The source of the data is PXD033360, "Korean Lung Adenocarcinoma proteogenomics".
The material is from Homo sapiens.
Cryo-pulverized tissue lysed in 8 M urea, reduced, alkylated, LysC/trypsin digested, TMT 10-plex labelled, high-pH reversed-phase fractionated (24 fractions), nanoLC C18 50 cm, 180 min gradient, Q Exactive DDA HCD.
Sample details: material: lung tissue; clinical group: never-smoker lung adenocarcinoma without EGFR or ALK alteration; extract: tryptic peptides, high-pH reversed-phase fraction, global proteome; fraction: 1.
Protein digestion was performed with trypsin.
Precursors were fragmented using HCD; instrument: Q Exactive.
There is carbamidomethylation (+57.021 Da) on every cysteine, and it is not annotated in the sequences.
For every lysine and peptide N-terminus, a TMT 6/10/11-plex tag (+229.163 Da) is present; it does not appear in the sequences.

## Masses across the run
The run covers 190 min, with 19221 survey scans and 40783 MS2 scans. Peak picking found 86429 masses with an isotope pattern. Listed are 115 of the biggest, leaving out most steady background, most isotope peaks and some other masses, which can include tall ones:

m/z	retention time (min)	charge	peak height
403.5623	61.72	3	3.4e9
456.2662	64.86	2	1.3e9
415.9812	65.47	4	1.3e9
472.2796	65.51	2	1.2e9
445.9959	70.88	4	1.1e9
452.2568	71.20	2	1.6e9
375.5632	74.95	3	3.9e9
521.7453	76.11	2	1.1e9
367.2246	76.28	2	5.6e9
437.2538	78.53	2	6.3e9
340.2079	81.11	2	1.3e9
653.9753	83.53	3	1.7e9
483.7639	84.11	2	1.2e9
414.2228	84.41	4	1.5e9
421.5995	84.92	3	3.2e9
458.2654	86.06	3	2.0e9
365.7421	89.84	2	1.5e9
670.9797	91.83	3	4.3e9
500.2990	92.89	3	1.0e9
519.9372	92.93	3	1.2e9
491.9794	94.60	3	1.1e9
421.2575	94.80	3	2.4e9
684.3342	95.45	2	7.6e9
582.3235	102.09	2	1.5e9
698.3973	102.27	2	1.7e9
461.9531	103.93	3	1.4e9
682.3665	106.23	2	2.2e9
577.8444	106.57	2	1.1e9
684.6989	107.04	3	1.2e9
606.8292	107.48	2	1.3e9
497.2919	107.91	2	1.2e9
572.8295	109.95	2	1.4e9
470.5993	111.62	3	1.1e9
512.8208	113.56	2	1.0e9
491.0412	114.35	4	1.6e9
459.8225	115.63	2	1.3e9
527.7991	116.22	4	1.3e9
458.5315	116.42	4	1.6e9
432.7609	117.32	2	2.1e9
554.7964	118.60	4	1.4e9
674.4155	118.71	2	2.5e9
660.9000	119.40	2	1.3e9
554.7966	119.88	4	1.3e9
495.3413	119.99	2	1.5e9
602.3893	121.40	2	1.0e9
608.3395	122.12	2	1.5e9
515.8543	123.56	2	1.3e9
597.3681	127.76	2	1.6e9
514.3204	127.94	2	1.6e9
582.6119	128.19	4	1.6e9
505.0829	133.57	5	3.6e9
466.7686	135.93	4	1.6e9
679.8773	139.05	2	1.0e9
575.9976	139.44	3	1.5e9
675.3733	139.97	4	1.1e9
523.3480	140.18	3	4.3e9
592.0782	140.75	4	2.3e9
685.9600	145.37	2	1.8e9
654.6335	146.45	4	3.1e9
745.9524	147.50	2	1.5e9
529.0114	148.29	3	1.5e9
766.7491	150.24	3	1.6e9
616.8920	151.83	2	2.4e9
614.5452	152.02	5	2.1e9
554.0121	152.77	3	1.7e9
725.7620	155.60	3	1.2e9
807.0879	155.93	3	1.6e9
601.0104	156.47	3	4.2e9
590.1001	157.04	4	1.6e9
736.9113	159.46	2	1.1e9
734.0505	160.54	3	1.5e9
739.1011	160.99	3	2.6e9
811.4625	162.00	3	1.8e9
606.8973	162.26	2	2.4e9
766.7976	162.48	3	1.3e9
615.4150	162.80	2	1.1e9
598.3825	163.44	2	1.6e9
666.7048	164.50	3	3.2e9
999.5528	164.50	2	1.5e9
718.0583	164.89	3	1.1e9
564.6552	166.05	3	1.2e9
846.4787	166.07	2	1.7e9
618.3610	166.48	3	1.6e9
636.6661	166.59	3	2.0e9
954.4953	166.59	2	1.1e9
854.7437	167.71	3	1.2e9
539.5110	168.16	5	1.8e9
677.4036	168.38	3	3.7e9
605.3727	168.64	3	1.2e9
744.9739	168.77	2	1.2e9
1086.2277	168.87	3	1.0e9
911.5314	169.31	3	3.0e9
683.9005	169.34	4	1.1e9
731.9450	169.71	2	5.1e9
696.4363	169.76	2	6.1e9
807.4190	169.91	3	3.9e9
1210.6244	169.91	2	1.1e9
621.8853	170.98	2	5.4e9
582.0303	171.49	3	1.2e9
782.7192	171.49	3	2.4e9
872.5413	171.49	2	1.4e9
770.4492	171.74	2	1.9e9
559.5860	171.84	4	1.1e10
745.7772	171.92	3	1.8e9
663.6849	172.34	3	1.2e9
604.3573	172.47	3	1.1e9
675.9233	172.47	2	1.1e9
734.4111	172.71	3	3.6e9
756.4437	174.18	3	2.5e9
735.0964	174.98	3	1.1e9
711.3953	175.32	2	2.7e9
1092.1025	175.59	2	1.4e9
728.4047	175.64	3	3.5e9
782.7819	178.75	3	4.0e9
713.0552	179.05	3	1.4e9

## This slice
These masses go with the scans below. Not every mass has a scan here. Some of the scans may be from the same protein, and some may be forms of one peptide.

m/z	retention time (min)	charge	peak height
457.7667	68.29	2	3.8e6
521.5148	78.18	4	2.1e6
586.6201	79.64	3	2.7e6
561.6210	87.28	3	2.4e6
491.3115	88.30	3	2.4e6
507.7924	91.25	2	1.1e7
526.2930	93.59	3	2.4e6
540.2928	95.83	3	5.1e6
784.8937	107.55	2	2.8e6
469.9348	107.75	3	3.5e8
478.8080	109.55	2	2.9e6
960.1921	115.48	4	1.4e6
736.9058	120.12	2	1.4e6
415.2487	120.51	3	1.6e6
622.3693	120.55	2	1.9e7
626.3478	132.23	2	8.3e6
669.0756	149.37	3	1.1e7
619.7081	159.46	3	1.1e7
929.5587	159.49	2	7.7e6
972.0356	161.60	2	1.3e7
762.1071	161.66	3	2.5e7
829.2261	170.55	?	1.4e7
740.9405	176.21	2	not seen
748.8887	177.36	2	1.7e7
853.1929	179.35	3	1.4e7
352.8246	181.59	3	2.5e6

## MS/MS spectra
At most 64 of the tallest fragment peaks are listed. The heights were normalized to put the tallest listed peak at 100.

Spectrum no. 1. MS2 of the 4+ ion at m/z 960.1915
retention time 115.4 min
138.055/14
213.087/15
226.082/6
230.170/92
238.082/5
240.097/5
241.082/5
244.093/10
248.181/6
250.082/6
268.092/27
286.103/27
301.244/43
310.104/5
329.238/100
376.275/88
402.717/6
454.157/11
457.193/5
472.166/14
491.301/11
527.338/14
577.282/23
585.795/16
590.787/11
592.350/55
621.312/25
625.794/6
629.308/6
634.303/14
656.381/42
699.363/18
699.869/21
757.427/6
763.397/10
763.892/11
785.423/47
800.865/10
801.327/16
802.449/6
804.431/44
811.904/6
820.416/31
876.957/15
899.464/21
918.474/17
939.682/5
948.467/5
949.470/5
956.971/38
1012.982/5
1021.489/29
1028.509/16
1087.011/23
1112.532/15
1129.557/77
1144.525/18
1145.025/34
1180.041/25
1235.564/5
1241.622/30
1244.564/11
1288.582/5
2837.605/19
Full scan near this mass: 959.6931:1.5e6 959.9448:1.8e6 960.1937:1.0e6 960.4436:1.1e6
First choice: unknown

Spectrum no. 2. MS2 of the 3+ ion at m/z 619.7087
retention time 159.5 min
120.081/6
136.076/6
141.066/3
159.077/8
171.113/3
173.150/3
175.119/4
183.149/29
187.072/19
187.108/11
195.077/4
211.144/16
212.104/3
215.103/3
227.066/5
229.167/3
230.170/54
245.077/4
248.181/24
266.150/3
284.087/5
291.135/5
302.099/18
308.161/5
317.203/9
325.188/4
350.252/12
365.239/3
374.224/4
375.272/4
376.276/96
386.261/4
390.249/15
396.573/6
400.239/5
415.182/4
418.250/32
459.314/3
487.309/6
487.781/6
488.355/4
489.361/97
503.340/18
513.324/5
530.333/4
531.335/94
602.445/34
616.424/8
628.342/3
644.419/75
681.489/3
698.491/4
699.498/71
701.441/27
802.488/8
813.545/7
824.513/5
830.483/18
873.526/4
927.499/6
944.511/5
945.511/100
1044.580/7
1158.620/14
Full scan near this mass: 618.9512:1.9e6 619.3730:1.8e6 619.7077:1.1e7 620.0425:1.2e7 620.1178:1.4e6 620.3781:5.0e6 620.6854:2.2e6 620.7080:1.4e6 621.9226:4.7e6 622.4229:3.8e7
First choice: STLIGEDVNPLIK [99%]
What each peak is: 945.511 (b7); 489.361 (y2); 376.276 (y1); 531.335 (b3); 644.419 (b4); 699.498 (y4); 230.170 (intact tag); 602.445 (y3); 418.250 (b2); 183.149 (PL-CO internal); 701.441 (b5); 187.072 (GE internal); 503.340 (a3); 302.099 (GED internal); 830.483 (b6); 211.144 (PL internal); 1158.620 (b9); 350.252 (y4++); 187.108 (DV-CO internal); 317.203 (b1); 159.077 (GE-CO internal); 616.424 (a4); 802.488 (a6); 813.545 (y5); 1044.580 (b8); 927.499 (b7-H2O); 227.066 (ED-H2O internal); 513.324 (b3-H2O); 400.239 (b2-H2O); 284.087 (GED-H2O internal); 415.182 (IGED internal); 325.188 (NPL internal); 245.077 (ED internal); 212.104 (NP internal); 215.103 (DV internal); 171.113 (IG internal); 681.489 (y4-H2O)

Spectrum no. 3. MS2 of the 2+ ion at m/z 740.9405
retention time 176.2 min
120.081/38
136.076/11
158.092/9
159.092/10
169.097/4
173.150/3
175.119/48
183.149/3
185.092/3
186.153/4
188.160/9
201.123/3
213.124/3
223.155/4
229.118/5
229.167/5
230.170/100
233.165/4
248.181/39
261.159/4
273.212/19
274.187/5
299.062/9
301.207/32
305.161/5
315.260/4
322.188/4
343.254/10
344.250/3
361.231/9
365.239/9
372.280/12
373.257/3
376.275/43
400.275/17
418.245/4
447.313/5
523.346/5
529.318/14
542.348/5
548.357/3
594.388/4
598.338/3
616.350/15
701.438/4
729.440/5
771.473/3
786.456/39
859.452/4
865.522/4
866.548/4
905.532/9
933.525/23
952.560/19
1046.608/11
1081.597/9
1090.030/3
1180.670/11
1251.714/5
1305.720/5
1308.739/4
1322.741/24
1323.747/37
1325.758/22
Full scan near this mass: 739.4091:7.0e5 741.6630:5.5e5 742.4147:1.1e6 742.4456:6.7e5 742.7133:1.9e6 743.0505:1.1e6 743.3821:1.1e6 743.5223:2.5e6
First choice: AVESLGFILFR [99%]
What each peak is: 230.170 (intact tag); 175.119 (y1); 786.456 (b6); 120.081 (imm F); 301.207 (b1); 933.525 (b7); 952.560 (y8); 273.212 (a1); 400.275 (b2); 616.350 (b4); 529.318 (b3); 372.280 (a2); 1046.608 (b8); 1180.670 (y10); 158.092 (y1-NH3); 1081.597 (y9); 905.532 (a7); 729.440 (b5); 305.161 (y2-NH3); 229.118 (VE internal); 701.438 (a5); 261.159 (FI internal); 322.188 (y2); 865.522 (y7); 418.245 (y3-NH3); 233.165 (FI-CO internal); 201.123 (SL internal); 548.357 (y4); 598.338 (b4-H2O)

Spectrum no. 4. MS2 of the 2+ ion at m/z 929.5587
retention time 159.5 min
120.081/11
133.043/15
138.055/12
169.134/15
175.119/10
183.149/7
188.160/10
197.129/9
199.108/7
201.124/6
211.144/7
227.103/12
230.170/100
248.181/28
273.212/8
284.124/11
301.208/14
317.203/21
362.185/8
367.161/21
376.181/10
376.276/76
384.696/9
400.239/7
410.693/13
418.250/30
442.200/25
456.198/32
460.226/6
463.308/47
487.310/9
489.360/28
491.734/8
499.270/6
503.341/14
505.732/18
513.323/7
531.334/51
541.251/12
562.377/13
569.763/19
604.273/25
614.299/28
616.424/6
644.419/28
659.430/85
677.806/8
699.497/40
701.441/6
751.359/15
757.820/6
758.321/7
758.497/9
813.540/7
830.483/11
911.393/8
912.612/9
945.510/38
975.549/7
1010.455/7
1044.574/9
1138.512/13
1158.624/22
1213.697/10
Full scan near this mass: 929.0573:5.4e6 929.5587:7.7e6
First choice: STLIGEDVNPLIK with an M+1 precursor [99%]
What each peak is: 230.170 (intact tag); 376.276 (y1); 531.334 (b3); 699.497 (y4); 945.510 (b7); 418.250 (b2); 489.360 (y2); 644.419 (b4); 1158.624 (b9); 317.203 (b1); 503.341 (a3); 830.483 (b6); 1213.697 (y9); 912.612 (y6); 1044.574 (b8); 400.239 (b2-H2O); 813.540 (y5); 513.323 (b3-H2O); 701.441 (b5); 616.424 (a4)

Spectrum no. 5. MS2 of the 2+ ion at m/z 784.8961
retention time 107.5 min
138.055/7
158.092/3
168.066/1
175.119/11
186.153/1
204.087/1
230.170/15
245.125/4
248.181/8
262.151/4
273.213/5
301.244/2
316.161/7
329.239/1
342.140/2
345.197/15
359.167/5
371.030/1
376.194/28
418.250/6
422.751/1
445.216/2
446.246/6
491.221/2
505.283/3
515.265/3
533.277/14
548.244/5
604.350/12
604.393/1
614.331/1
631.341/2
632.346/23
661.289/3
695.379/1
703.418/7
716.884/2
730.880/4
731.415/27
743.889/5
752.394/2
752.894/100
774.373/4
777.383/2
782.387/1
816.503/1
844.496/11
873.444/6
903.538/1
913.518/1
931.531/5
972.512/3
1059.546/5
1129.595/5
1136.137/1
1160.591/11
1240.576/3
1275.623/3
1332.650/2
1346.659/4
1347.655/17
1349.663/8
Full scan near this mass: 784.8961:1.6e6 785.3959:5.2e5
First choice: unassigned

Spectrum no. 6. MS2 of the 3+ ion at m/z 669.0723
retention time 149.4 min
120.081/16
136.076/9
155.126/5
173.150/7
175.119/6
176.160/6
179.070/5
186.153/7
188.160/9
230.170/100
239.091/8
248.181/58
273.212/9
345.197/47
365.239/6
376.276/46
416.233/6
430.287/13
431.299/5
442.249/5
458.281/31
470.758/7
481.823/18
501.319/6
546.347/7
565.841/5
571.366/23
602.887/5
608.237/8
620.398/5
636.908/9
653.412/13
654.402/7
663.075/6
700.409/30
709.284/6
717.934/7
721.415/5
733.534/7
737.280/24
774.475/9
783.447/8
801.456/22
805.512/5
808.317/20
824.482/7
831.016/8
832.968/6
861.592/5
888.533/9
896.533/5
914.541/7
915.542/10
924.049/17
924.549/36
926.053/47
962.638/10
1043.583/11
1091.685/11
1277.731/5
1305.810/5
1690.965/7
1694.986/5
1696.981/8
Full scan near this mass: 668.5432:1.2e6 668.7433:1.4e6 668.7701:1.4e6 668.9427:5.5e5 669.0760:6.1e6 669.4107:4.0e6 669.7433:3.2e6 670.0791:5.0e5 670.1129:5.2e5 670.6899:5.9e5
First choice: DLLETIETQKK [90%]
What each peak is: 230.170 (intact tag); 345.197 (b1); 376.276 (y1); 458.281 (b2); 700.409 (b4); 571.366 (b3); 801.456 (b5); 481.823 (y4++); 430.287 (a2); 653.412 (y7++); 1091.685 (y5); 1043.583 (b7); 962.638 (y4); 774.475 (y9++); 783.447 (b5-H2O); 831.016 (y10++); 733.534 (y2); 546.347 (y5++); 914.541 (b6); 717.934 (y8++); 663.075 (precursor-H2O+++); 602.887 (y6++); 896.533 (b6-H2O); 1305.810 (y7); 861.592 (y3); 431.299 (y3++)

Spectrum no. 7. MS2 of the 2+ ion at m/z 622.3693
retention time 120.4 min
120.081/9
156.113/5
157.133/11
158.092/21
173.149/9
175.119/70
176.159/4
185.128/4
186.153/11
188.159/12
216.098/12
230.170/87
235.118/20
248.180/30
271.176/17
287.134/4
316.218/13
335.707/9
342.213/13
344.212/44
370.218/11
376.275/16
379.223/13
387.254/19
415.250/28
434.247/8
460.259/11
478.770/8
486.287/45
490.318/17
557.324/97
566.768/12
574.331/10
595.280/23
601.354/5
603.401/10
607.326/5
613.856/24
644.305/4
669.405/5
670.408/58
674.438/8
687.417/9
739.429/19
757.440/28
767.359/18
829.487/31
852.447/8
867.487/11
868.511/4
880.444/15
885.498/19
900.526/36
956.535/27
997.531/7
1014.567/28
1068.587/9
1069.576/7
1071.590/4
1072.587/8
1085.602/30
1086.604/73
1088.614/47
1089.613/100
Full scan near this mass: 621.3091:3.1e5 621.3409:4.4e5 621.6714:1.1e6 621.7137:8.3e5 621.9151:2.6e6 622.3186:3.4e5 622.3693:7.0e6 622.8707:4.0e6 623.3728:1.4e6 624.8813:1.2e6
First choice: NAAALSQALR [99%]
What each peak is: 557.324 (b4); 230.170 (intact tag); 175.119 (y1); 670.408 (b5); 486.287 (b3); 344.212 (b1); 900.526 (y9); 829.487 (y8); 757.440 (b6); 415.250 (b2); 956.535 (b8); 613.856 (precursor-NH3++); 158.092 (y1-NH3); 885.498 (b7); 387.254 (a2); 739.429 (b6-H2O); 271.176 (y2-NH3); 316.218 (a1); 342.213 (y3-NH3); 216.098 (SQ internal); 157.133 (AL-CO internal); 867.487 (b7-H2O); 574.331 (y5); 687.417 (y6); 669.405 (y6-H2O); 287.134 (SQA internal); 185.128 (AL internal)

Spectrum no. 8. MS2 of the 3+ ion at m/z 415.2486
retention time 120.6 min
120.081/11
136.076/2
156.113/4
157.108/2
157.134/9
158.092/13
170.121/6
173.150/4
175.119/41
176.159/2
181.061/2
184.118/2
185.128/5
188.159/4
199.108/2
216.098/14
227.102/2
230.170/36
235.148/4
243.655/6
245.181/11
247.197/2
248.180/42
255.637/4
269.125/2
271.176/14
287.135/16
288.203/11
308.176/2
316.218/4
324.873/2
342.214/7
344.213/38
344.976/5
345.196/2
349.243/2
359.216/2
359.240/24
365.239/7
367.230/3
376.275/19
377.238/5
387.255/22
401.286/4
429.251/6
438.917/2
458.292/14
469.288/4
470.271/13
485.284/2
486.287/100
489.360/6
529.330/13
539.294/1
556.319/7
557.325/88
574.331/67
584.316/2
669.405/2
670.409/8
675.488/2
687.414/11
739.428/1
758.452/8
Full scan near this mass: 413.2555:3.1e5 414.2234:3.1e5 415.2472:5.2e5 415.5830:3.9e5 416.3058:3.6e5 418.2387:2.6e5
Same neutral mass as scan 7, in a different charge state and at about the same time. Recurring here: that scan's b1, b3, b4, b5, y1, y5 and y6.
First choice: NAAALSQALR [99%]
What each peak is: 486.287 (b3); 557.325 (b4); 574.331 (y5); 175.119 (y1); 344.213 (b1); 230.170 (intact tag); 359.240 (y3); 387.255 (a2); 287.135 (SQA internal); 458.292 (a3); 216.098 (SQ internal); 271.176 (y2-NH3); 470.271 (y4-NH3); 158.092 (y1-NH3); 529.330 (a4); 288.203 (y2); 687.414 (y6); 157.134 (AL-CO internal); 758.452 (y7); 670.409 (b5); 556.319 (y5-H2O); 342.214 (y3-NH3); 185.128 (AL internal); 316.218 (a1); 469.288 (y4-H2O); 669.405 (y6-H2O); 269.125 (SQA-H2O internal); 157.108 (y1-H2O); 739.428 (b6-H2O)

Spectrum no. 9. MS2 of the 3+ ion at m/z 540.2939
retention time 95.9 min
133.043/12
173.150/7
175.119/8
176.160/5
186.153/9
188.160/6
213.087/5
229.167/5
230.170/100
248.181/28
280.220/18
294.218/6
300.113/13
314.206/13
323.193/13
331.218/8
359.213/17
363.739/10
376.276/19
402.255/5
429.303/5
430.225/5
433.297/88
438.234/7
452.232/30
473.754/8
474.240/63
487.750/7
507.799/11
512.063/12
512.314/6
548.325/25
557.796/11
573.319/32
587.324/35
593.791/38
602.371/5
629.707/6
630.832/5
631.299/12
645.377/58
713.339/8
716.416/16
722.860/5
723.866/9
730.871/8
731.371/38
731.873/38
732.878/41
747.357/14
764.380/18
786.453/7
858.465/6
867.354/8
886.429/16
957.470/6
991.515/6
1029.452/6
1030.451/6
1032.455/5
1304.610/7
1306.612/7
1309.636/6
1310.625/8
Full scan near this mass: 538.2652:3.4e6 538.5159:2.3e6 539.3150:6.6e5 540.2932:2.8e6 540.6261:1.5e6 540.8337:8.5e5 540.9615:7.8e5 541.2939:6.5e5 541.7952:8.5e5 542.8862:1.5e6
First choice: EDLCRAPDGK [99%]
What each peak is: 230.170 (intact tag); 433.297 (y2); 474.240 (b2); 645.377 (y4); 593.791 (b8++); 587.324 (b3); 573.319 (y8++); 452.232 (b5++); 548.325 (y3); 376.276 (y1); 359.213 (b1); 886.429 (b5-NH3); 716.416 (y5); 747.357 (b4); 323.193 (y4++); 133.043 (imm C(cam)); 331.218 (a1); 487.750 (b6++); 957.470 (b6-NH3); 213.087 (PD internal); 630.832 (y9++); 430.225 (LCR internal)

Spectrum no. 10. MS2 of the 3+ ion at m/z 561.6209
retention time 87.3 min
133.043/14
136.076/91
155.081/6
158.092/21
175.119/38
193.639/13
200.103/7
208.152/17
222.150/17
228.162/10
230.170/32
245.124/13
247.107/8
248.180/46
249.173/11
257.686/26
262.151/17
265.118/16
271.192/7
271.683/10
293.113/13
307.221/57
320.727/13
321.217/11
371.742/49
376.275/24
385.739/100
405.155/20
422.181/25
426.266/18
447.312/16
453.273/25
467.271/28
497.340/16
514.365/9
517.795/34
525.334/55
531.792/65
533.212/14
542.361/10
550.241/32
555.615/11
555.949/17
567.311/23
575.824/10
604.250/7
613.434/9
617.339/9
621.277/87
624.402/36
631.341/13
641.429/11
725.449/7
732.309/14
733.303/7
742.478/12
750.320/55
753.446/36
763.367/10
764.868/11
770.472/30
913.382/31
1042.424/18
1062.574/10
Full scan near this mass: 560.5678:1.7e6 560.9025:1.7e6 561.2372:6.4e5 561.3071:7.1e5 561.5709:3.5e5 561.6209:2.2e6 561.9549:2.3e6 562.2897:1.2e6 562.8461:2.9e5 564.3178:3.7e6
First choice: RGVVEYEAQCSR [99%]
What each peak is: 385.739 (b5++); 136.076 (imm Y); 621.277 (y5); 531.792 (b7++); 525.334 (b3-NH3); 750.320 (y6); 175.119 (y1); 624.402 (b4-NH3); 753.446 (b5-NH3); 550.241 (y4); 230.170 (intact tag); 913.382 (y7); 770.472 (b5); 467.271 (b6++); 422.181 (y3); 567.311 (b8++); 158.092 (y1-NH3); 405.155 (y3-NH3); 426.266 (b2-NH3); 1042.424 (y8); 222.150 (b2++); 555.949 (precursor-NH3+++); 262.151 (y2); 265.118 (EY-CO internal); 533.212 (y4-NH3); 133.043 (imm C(cam)); 732.309 (y6-H2O); 193.639 (b1++); 293.113 (EY internal); 245.124 (y2-NH3); 631.341 (b9++); 742.478 (a5); 321.217 (b4++); 641.429 (b4); 555.615 (precursor-H2O+++); 1062.574 (b7); 542.361 (b3); 271.683 (b3++); 613.434 (a4); 514.365 (a3); 200.103 (AQ internal); 604.250 (y5-NH3)

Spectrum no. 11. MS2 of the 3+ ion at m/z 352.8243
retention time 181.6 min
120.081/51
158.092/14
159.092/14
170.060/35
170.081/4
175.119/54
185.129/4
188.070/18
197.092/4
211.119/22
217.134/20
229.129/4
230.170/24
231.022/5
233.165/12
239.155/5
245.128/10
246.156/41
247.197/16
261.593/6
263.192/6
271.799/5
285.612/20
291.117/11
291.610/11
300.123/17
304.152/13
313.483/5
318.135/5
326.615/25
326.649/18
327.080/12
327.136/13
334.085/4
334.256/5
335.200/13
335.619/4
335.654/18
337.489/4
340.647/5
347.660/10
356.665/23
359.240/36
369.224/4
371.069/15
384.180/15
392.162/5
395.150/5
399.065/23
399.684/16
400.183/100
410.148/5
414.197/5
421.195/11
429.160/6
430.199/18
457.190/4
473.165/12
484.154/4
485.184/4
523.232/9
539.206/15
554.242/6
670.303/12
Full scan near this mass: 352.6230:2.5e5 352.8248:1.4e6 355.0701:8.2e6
First choice: unassigned

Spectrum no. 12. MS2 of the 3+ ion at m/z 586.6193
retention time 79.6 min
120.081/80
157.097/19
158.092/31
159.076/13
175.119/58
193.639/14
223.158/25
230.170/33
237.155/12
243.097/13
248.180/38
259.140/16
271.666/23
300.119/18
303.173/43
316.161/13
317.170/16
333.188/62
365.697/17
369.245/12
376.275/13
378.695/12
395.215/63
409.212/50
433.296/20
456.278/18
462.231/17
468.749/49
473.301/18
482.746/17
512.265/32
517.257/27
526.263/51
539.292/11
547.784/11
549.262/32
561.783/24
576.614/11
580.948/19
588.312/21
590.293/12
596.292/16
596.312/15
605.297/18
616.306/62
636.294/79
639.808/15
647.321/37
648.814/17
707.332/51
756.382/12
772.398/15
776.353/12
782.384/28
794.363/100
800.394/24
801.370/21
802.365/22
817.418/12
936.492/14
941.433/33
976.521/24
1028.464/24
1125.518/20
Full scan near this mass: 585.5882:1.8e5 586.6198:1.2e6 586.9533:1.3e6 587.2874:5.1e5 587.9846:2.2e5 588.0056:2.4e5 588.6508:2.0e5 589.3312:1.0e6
First choice: RSCPSFSASSEGTR [99%]
What each peak is: 794.363 (y8); 120.081 (imm F); 636.294 (y6); 616.306 (b3-NH3); 333.188 (y3); 175.119 (y1); 707.332 (y7); 526.263 (b7++); 409.212 (b5++); 941.433 (y9); 230.170 (intact tag); 549.262 (y5); 158.092 (y1-NH3); 517.257 (b7-H2O++); 800.394 (b5-NH3); 1028.464 (y10); 561.783 (b8++); 1125.518 (y11); 580.948 (precursor-NH3+++); 456.278 (b2-NH3); 473.301 (b2); 605.297 (b9++); 648.814 (b10++); 462.231 (y4); 365.697 (b4++); 482.746 (b6++); 317.170 (b3++); 259.140 (y2-NH3); 596.292 (b9-H2O++); 639.808 (b10-H2O++); 193.639 (b1++); 159.076 (SA internal); 316.161 (y3-NH3); 237.155 (b2++); 817.418 (b5); 776.353 (y8-H2O)

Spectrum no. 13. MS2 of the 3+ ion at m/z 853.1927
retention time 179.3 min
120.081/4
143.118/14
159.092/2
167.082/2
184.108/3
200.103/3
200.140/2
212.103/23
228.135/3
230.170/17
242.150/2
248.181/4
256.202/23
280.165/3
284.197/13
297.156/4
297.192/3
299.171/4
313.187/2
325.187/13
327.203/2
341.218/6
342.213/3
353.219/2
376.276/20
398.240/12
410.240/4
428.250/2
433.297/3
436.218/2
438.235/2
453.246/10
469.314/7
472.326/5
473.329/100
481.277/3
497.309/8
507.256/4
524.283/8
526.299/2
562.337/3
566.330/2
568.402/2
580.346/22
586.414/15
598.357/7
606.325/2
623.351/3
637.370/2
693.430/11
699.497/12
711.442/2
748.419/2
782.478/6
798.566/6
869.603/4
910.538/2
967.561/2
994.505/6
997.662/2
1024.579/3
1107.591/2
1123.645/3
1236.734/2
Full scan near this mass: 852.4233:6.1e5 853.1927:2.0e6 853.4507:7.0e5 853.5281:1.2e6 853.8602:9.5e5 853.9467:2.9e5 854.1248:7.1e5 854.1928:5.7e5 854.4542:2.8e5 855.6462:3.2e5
First choice: unassigned

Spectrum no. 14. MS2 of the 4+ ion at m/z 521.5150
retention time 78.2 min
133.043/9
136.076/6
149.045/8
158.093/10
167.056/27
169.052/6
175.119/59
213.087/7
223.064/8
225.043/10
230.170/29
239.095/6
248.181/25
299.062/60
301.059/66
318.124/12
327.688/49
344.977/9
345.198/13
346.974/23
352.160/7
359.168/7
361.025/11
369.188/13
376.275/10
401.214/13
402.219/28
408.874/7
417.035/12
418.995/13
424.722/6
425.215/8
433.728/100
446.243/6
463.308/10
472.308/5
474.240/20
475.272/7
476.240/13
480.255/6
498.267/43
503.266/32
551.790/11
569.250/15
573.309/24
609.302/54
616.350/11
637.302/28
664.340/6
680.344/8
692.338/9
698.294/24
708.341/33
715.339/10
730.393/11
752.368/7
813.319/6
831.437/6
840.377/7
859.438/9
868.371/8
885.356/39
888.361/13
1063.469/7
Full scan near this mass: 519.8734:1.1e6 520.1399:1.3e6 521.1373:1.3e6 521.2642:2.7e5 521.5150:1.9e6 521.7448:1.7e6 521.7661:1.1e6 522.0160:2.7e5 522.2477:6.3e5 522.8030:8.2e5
First choice: unassigned

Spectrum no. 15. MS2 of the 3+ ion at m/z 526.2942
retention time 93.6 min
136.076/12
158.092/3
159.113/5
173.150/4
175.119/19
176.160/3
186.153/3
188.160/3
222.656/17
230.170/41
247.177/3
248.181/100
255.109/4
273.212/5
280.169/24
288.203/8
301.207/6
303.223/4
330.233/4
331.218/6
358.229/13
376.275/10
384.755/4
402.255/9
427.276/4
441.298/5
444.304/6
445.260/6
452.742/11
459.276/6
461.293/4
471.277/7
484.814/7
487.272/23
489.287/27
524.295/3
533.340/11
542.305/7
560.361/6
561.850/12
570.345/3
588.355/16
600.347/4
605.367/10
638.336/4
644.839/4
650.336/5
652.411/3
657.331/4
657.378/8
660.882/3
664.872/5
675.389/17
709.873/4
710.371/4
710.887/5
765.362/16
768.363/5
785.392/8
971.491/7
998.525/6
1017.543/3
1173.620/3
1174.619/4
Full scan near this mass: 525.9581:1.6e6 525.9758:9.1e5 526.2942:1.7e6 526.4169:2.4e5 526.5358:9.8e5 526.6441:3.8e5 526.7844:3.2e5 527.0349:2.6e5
First choice: ATSVSVQDDRIR with an M+1 precursor [99%]
What each peak is: 230.170 (intact tag); 489.287 (b3); 280.169 (y4++); 175.119 (y1); 675.389 (b5); 222.656 (y3++); 588.355 (b4); 402.255 (b2); 288.203 (y2); 657.378 (b5-H2O); 785.392 (y6-NH3); 542.305 (y4-NH3); 971.491 (y8-NH3); 471.277 (b3-H2O); 560.361 (a4); 301.207 (b1); 444.304 (y3); 273.212 (a1); 657.331 (y5-NH3); 427.276 (y3-NH3); 644.839 (b10++); 461.293 (a3); 1174.619 (y10); 638.336 (y11++); 1017.543 (b8); 158.092 (y1-NH3); 570.345 (b4-H2O)

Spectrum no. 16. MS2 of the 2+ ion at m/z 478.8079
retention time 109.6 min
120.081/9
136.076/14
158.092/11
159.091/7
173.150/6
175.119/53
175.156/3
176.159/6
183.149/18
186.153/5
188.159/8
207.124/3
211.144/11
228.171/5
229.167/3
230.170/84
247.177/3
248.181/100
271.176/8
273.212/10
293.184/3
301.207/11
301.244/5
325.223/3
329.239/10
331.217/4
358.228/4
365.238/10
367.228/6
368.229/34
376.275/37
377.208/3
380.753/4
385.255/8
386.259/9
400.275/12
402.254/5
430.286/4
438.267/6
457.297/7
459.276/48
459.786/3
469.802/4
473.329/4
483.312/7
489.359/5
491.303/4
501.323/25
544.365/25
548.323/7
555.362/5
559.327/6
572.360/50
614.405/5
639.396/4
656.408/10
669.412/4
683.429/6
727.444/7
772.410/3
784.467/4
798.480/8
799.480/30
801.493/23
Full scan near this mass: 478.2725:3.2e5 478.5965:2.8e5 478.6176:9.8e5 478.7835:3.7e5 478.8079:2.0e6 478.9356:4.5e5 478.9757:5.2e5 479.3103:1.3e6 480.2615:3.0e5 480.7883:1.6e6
First choice: AGTLPLR [90%]
What each peak is: 230.170 (intact tag); 175.119 (y1); 572.360 (b4); 459.276 (b3); 368.229 (y3-NH3); 544.365 (a4); 158.092 (y1-NH3); 301.207 (b1); 273.212 (a1); 656.408 (y6); 271.176 (y2-NH3); 385.255 (y3); 469.802 (precursor-H2O++); 669.412 (b5); 358.228 (b2)

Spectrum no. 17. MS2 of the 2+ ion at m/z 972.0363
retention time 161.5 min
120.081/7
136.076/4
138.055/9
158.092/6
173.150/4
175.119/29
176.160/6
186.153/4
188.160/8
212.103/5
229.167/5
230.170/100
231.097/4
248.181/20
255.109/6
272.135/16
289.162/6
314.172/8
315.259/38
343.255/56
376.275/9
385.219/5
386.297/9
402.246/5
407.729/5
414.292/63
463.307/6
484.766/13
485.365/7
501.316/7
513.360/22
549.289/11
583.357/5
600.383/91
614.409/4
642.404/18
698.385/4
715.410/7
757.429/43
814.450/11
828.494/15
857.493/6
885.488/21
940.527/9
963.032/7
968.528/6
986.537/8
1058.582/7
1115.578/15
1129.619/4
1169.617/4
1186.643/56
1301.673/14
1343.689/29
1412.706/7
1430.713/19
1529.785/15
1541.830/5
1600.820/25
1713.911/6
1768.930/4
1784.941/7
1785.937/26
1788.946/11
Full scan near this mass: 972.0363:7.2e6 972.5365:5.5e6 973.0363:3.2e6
First choice: LAVEDGATEIDVVINR [99%]
What each peak is: 230.170 (intact tag); 600.383 (y5); 414.292 (b2); 1186.643 (y11); 343.255 (b1); 757.429 (b5); 315.259 (a1); 175.119 (y1); 1343.689 (b11); 1600.820 (y15); 513.360 (b3); 885.488 (b7); 1430.713 (y13); 642.404 (b4); 272.135 (y2-NH3); 828.494 (y7); 1115.578 (b9); 1529.785 (y14); 1301.673 (y12); 814.450 (b6); 386.297 (a2); 986.537 (b8); 314.172 (DVV internal); 715.410 (y6); 485.365 (a3); 1058.582 (y9); 963.032 (precursor-H2O++); 501.316 (y4); 1412.706 (y13-H2O); 289.162 (y2); 857.493 (a7); 968.528 (b8-H2O); 158.092 (y1-NH3); 385.219 (y3-NH3); 583.357 (y5-NH3); 402.246 (y3); 1541.830 (b13); 698.385 (y6-NH3); 614.409 (a4); 1129.619 (y10); 231.097 (TE internal); 1169.617 (y11-NH3)

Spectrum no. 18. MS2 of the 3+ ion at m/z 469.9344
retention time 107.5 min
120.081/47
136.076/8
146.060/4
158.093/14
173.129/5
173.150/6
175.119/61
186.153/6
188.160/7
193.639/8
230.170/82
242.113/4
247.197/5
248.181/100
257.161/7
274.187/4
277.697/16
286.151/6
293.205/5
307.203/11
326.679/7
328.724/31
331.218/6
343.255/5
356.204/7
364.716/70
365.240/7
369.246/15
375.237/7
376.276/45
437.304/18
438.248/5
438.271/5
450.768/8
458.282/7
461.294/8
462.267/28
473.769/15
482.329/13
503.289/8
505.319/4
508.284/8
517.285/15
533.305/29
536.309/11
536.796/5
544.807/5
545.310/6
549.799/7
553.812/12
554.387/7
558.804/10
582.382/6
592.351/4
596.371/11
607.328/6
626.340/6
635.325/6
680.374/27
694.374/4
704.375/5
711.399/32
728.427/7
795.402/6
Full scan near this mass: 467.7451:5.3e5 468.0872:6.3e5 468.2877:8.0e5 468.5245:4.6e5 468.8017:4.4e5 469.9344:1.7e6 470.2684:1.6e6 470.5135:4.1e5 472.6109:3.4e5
First choice: RLNDFASTVR [99%]
What each peak is: 230.170 (intact tag); 364.716 (b4++); 175.119 (y1); 120.081 (imm F); 711.399 (b4-NH3); 533.305 (y5); 462.267 (y4); 680.374 (y6); 473.769 (b6++); 517.285 (b7++); 158.093 (y1-NH3); 482.329 (b2-NH3); 596.371 (b3-NH3); 307.203 (b3++); 558.804 (b8-H2O++); 508.284 (b7-H2O++); 193.639 (b1++); 375.237 (y3); 356.204 (b4-NH3++); 728.427 (b4); 257.161 (y2-NH3); 795.402 (y7); 438.248 (b5++); 274.187 (y2)

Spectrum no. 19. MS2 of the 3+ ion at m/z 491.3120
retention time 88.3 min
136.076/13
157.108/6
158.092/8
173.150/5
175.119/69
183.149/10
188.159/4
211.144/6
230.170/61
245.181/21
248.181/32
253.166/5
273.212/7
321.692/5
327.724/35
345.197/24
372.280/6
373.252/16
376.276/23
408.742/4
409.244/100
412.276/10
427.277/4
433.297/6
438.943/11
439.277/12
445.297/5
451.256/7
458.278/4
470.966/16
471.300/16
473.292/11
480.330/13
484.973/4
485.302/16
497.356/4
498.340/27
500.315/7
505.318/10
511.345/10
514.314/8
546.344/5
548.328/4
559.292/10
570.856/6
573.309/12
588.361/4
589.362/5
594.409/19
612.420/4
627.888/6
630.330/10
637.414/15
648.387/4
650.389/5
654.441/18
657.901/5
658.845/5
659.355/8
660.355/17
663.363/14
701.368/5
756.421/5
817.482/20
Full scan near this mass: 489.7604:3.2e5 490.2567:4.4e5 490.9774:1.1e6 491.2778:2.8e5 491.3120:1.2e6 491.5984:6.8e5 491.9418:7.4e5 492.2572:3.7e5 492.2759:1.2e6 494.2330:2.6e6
First choice: DKDPILRR with an M+1 precursor [95%]
What each peak is: 409.244 (b3++); 175.119 (y1); 230.170 (intact tag); 327.724 (y5++); 345.197 (b1); 817.482 (b3); 654.441 (y5); 485.302 (precursor-NH3+++); 637.414 (y5-NH3); 480.330 (PILR internal); 514.314 (b5++); 158.092 (y1-NH3); 157.108 (y1-H2O); 570.856 (b6++); 427.277 (y3-NH3); 484.973 (precursor-H2O+++)

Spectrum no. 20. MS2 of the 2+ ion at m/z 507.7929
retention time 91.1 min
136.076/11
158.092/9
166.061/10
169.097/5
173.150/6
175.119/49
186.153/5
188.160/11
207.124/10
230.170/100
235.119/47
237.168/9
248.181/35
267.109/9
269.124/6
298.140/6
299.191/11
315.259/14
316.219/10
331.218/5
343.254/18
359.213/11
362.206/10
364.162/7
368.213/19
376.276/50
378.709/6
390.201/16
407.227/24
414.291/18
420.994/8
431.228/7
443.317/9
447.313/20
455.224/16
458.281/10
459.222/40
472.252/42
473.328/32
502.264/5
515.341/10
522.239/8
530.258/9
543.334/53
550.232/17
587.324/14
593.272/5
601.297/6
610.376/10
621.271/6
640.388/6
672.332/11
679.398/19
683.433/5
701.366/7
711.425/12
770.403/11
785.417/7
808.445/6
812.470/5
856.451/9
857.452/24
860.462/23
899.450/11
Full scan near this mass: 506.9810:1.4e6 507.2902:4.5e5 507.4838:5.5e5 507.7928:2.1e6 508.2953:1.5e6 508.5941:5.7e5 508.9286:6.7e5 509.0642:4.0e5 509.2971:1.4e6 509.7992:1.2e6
First choice: LAEPAER [99%]
What each peak is: 230.170 (intact tag); 543.334 (b3); 175.119 (y1); 472.252 (y4); 343.254 (b1); 414.291 (b2); 455.224 (y4-NH3); 315.259 (a1); 711.425 (b5); 672.332 (y6); 515.341 (a3); 158.092 (y1-NH3); 640.388 (b4); 601.297 (y5); 298.140 (AEP internal); 683.433 (a5)

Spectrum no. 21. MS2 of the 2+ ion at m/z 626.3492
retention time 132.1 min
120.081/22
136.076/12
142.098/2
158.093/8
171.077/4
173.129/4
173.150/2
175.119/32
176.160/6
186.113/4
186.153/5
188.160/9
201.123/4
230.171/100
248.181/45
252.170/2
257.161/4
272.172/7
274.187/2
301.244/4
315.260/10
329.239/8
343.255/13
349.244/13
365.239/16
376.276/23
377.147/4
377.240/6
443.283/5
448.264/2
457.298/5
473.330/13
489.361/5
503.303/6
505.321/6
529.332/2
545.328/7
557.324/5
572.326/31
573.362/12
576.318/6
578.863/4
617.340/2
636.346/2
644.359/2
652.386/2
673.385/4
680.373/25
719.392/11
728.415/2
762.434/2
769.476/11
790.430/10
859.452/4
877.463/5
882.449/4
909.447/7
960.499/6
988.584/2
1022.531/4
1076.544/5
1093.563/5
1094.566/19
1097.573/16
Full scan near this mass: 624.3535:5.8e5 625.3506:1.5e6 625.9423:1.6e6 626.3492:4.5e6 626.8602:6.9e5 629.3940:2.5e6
Against scan 18, this peptide measures about 156.10 Da lighter. The peaks in common include that scan's y1, y2 and y6. Moved by the same mass: scan 18's b4 to 572.326 (b3 here).
First choice: LNDFASTVR [99%]
What each peak is: 230.171 (intact tag); 175.119 (y1); 572.326 (b3); 680.373 (y6); 120.081 (imm F); 343.255 (b1); 719.392 (b4); 790.430 (b5); 315.260 (a1); 158.093 (y1-NH3); 909.447 (y8); 960.499 (b7-H2O); 877.463 (b6); 457.298 (b2); 257.161 (y2-NH3); 377.147 (NDF internal); 859.452 (b6-H2O); 274.187 (y2); 617.340 (precursor-H2O++); 762.434 (a5)

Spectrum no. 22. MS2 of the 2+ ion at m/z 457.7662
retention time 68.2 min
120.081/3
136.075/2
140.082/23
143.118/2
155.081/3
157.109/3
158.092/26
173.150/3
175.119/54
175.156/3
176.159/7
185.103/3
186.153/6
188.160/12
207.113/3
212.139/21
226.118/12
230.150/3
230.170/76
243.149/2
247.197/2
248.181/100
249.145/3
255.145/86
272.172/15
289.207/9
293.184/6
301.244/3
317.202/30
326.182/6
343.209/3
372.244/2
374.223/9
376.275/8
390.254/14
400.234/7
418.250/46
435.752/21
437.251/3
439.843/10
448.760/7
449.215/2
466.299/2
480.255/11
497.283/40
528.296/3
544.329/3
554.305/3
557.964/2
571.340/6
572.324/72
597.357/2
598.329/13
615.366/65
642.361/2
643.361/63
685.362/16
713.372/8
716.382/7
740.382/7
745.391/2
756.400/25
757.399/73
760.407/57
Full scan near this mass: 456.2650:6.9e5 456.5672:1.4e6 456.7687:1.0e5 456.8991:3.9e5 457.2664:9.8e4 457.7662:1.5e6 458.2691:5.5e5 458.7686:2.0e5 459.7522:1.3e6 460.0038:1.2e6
First choice: STPGAPR [99%]
What each peak is: 255.145 (y2-NH3); 230.170 (intact tag); 572.324 (b4); 615.366 (a5); 643.361 (b5); 175.119 (y1); 418.250 (b2); 497.283 (y5); 317.202 (b1); 158.092 (y1-NH3); 272.172 (y2); 390.254 (a2); 598.329 (y6); 226.118 (PGA internal); 480.255 (y5-NH3); 289.207 (a1); 400.234 (y4); 448.760 (precursor-H2O++); 326.182 (y3-NH3); 544.329 (a4); 155.081 (PG internal); 157.109 (y1-H2O); 249.145 (y5++); 343.209 (y3)

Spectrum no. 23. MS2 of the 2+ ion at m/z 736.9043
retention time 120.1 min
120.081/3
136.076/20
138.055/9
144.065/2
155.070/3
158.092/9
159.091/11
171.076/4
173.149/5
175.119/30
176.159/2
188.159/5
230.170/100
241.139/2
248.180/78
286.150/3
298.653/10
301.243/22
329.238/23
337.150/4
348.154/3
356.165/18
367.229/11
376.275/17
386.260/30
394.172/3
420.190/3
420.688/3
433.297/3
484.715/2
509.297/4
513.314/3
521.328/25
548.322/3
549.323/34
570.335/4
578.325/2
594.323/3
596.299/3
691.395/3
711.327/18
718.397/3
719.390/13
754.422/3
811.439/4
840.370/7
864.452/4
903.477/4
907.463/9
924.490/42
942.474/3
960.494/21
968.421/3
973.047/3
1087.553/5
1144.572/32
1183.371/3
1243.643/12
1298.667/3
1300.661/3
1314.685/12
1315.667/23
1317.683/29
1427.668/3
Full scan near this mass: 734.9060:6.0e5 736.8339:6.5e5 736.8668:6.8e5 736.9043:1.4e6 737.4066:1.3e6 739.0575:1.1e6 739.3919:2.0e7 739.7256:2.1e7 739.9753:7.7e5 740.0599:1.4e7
First choice: VGYP(ox)GPSGPLGAR [90%]
What each peak is: 230.170 (intact tag); 924.490 (y10); 549.323 (b3); 1144.572 (y12); 386.260 (b2); 175.119 (y1); 521.328 (a3); 329.238 (b1); 301.243 (a1); 960.494 (b8); 136.076 (imm Y); 719.390 (b5); 907.463 (y10-NH3); 158.092 (y1-NH3); 1087.553 (y11); 903.477 (b7); 570.335 (y6); 811.439 (y9); 171.076 (P(ox)G internal); 286.150 (y3-NH3); 691.395 (a5); 754.422 (y8); 513.314 (y5)

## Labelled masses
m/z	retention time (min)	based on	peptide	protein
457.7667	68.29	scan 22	STPGAPR	LARP4B
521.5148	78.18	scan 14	not assigned	-
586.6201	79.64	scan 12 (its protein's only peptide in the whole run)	RSCPSFSASSEGTR	DCK (rests on one peptide)
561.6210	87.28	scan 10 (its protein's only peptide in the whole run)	RGVVEYEAQCSR	POLR3C (rests on one peptide)
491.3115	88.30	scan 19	DKDPILRR with an M+1 precursor	PSMD1
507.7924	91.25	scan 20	LAEPAER	LARP4B (or a close relative)
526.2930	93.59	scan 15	ATSVSVQDDRIR with an M+1 precursor	MSH3
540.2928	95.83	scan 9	EDLCRAPDGK	C1QA
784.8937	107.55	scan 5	not assigned	-
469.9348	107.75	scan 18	RLNDFASTVR	COX5A
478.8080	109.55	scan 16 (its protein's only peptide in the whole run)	AGTLPLR	EXOC3L2 (rests on one peptide)
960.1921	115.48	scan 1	not assigned	-
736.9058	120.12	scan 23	VGYP(ox)GPSGPLGAR	C1QA
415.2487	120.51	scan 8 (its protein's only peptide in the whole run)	NAAALSQALR	SELENOH (rests on one peptide)
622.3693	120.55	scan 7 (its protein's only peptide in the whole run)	NAAALSQALR	SELENOH (rests on one peptide)
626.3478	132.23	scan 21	LNDFASTVR	COX5A
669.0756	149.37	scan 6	DLLETIETQKK	GCC1
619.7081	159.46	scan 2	STLIGEDVNPLIK	MSH3
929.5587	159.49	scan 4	STLIGEDVNPLIK with an M+1 precursor	MSH3
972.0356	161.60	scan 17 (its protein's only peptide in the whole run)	LAVEDGATEIDVVINR	DERA (rests on one peptide)
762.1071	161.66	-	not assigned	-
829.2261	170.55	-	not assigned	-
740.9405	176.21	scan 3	AVESLGFILFR	PSMD1
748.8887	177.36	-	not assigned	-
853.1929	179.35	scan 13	not assigned	-
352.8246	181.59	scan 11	not assigned	-

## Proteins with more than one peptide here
- Scans 2, 4 and 15: 2 peptides of DNA mismatch repair protein Msh3 (MSH3, P20585). These scans cover residues 337-349 and 443-454 of its 1137 residues.
- Scans 3 and 19: 2 peptides of 26S proteasome non-ATPase regulatory subunit 1 (PSMD1, Q99460). These scans cover residues 573-580 and 618-628 of its 953 residues.
- Scans 9 and 23: 2 peptides of Complement C1q subcomponent subunit A (C1QA, P02745). These scans cover residues 23-32 and 82-94 of its 245 residues.
- Scans 18 and 21: 2 peptides of Cytochrome c oxidase subunit 5A, mitochondrial (COX5A, P20674). These scans cover residues 98-107 of its 150 residues.
- Scans 20 and 22: 2 peptides of La-related protein 4B (LARP4B, Q92615). These scans cover residues 686-692 and 701-707 of its 738 residues. 1 of the peptides could also come from a close relative.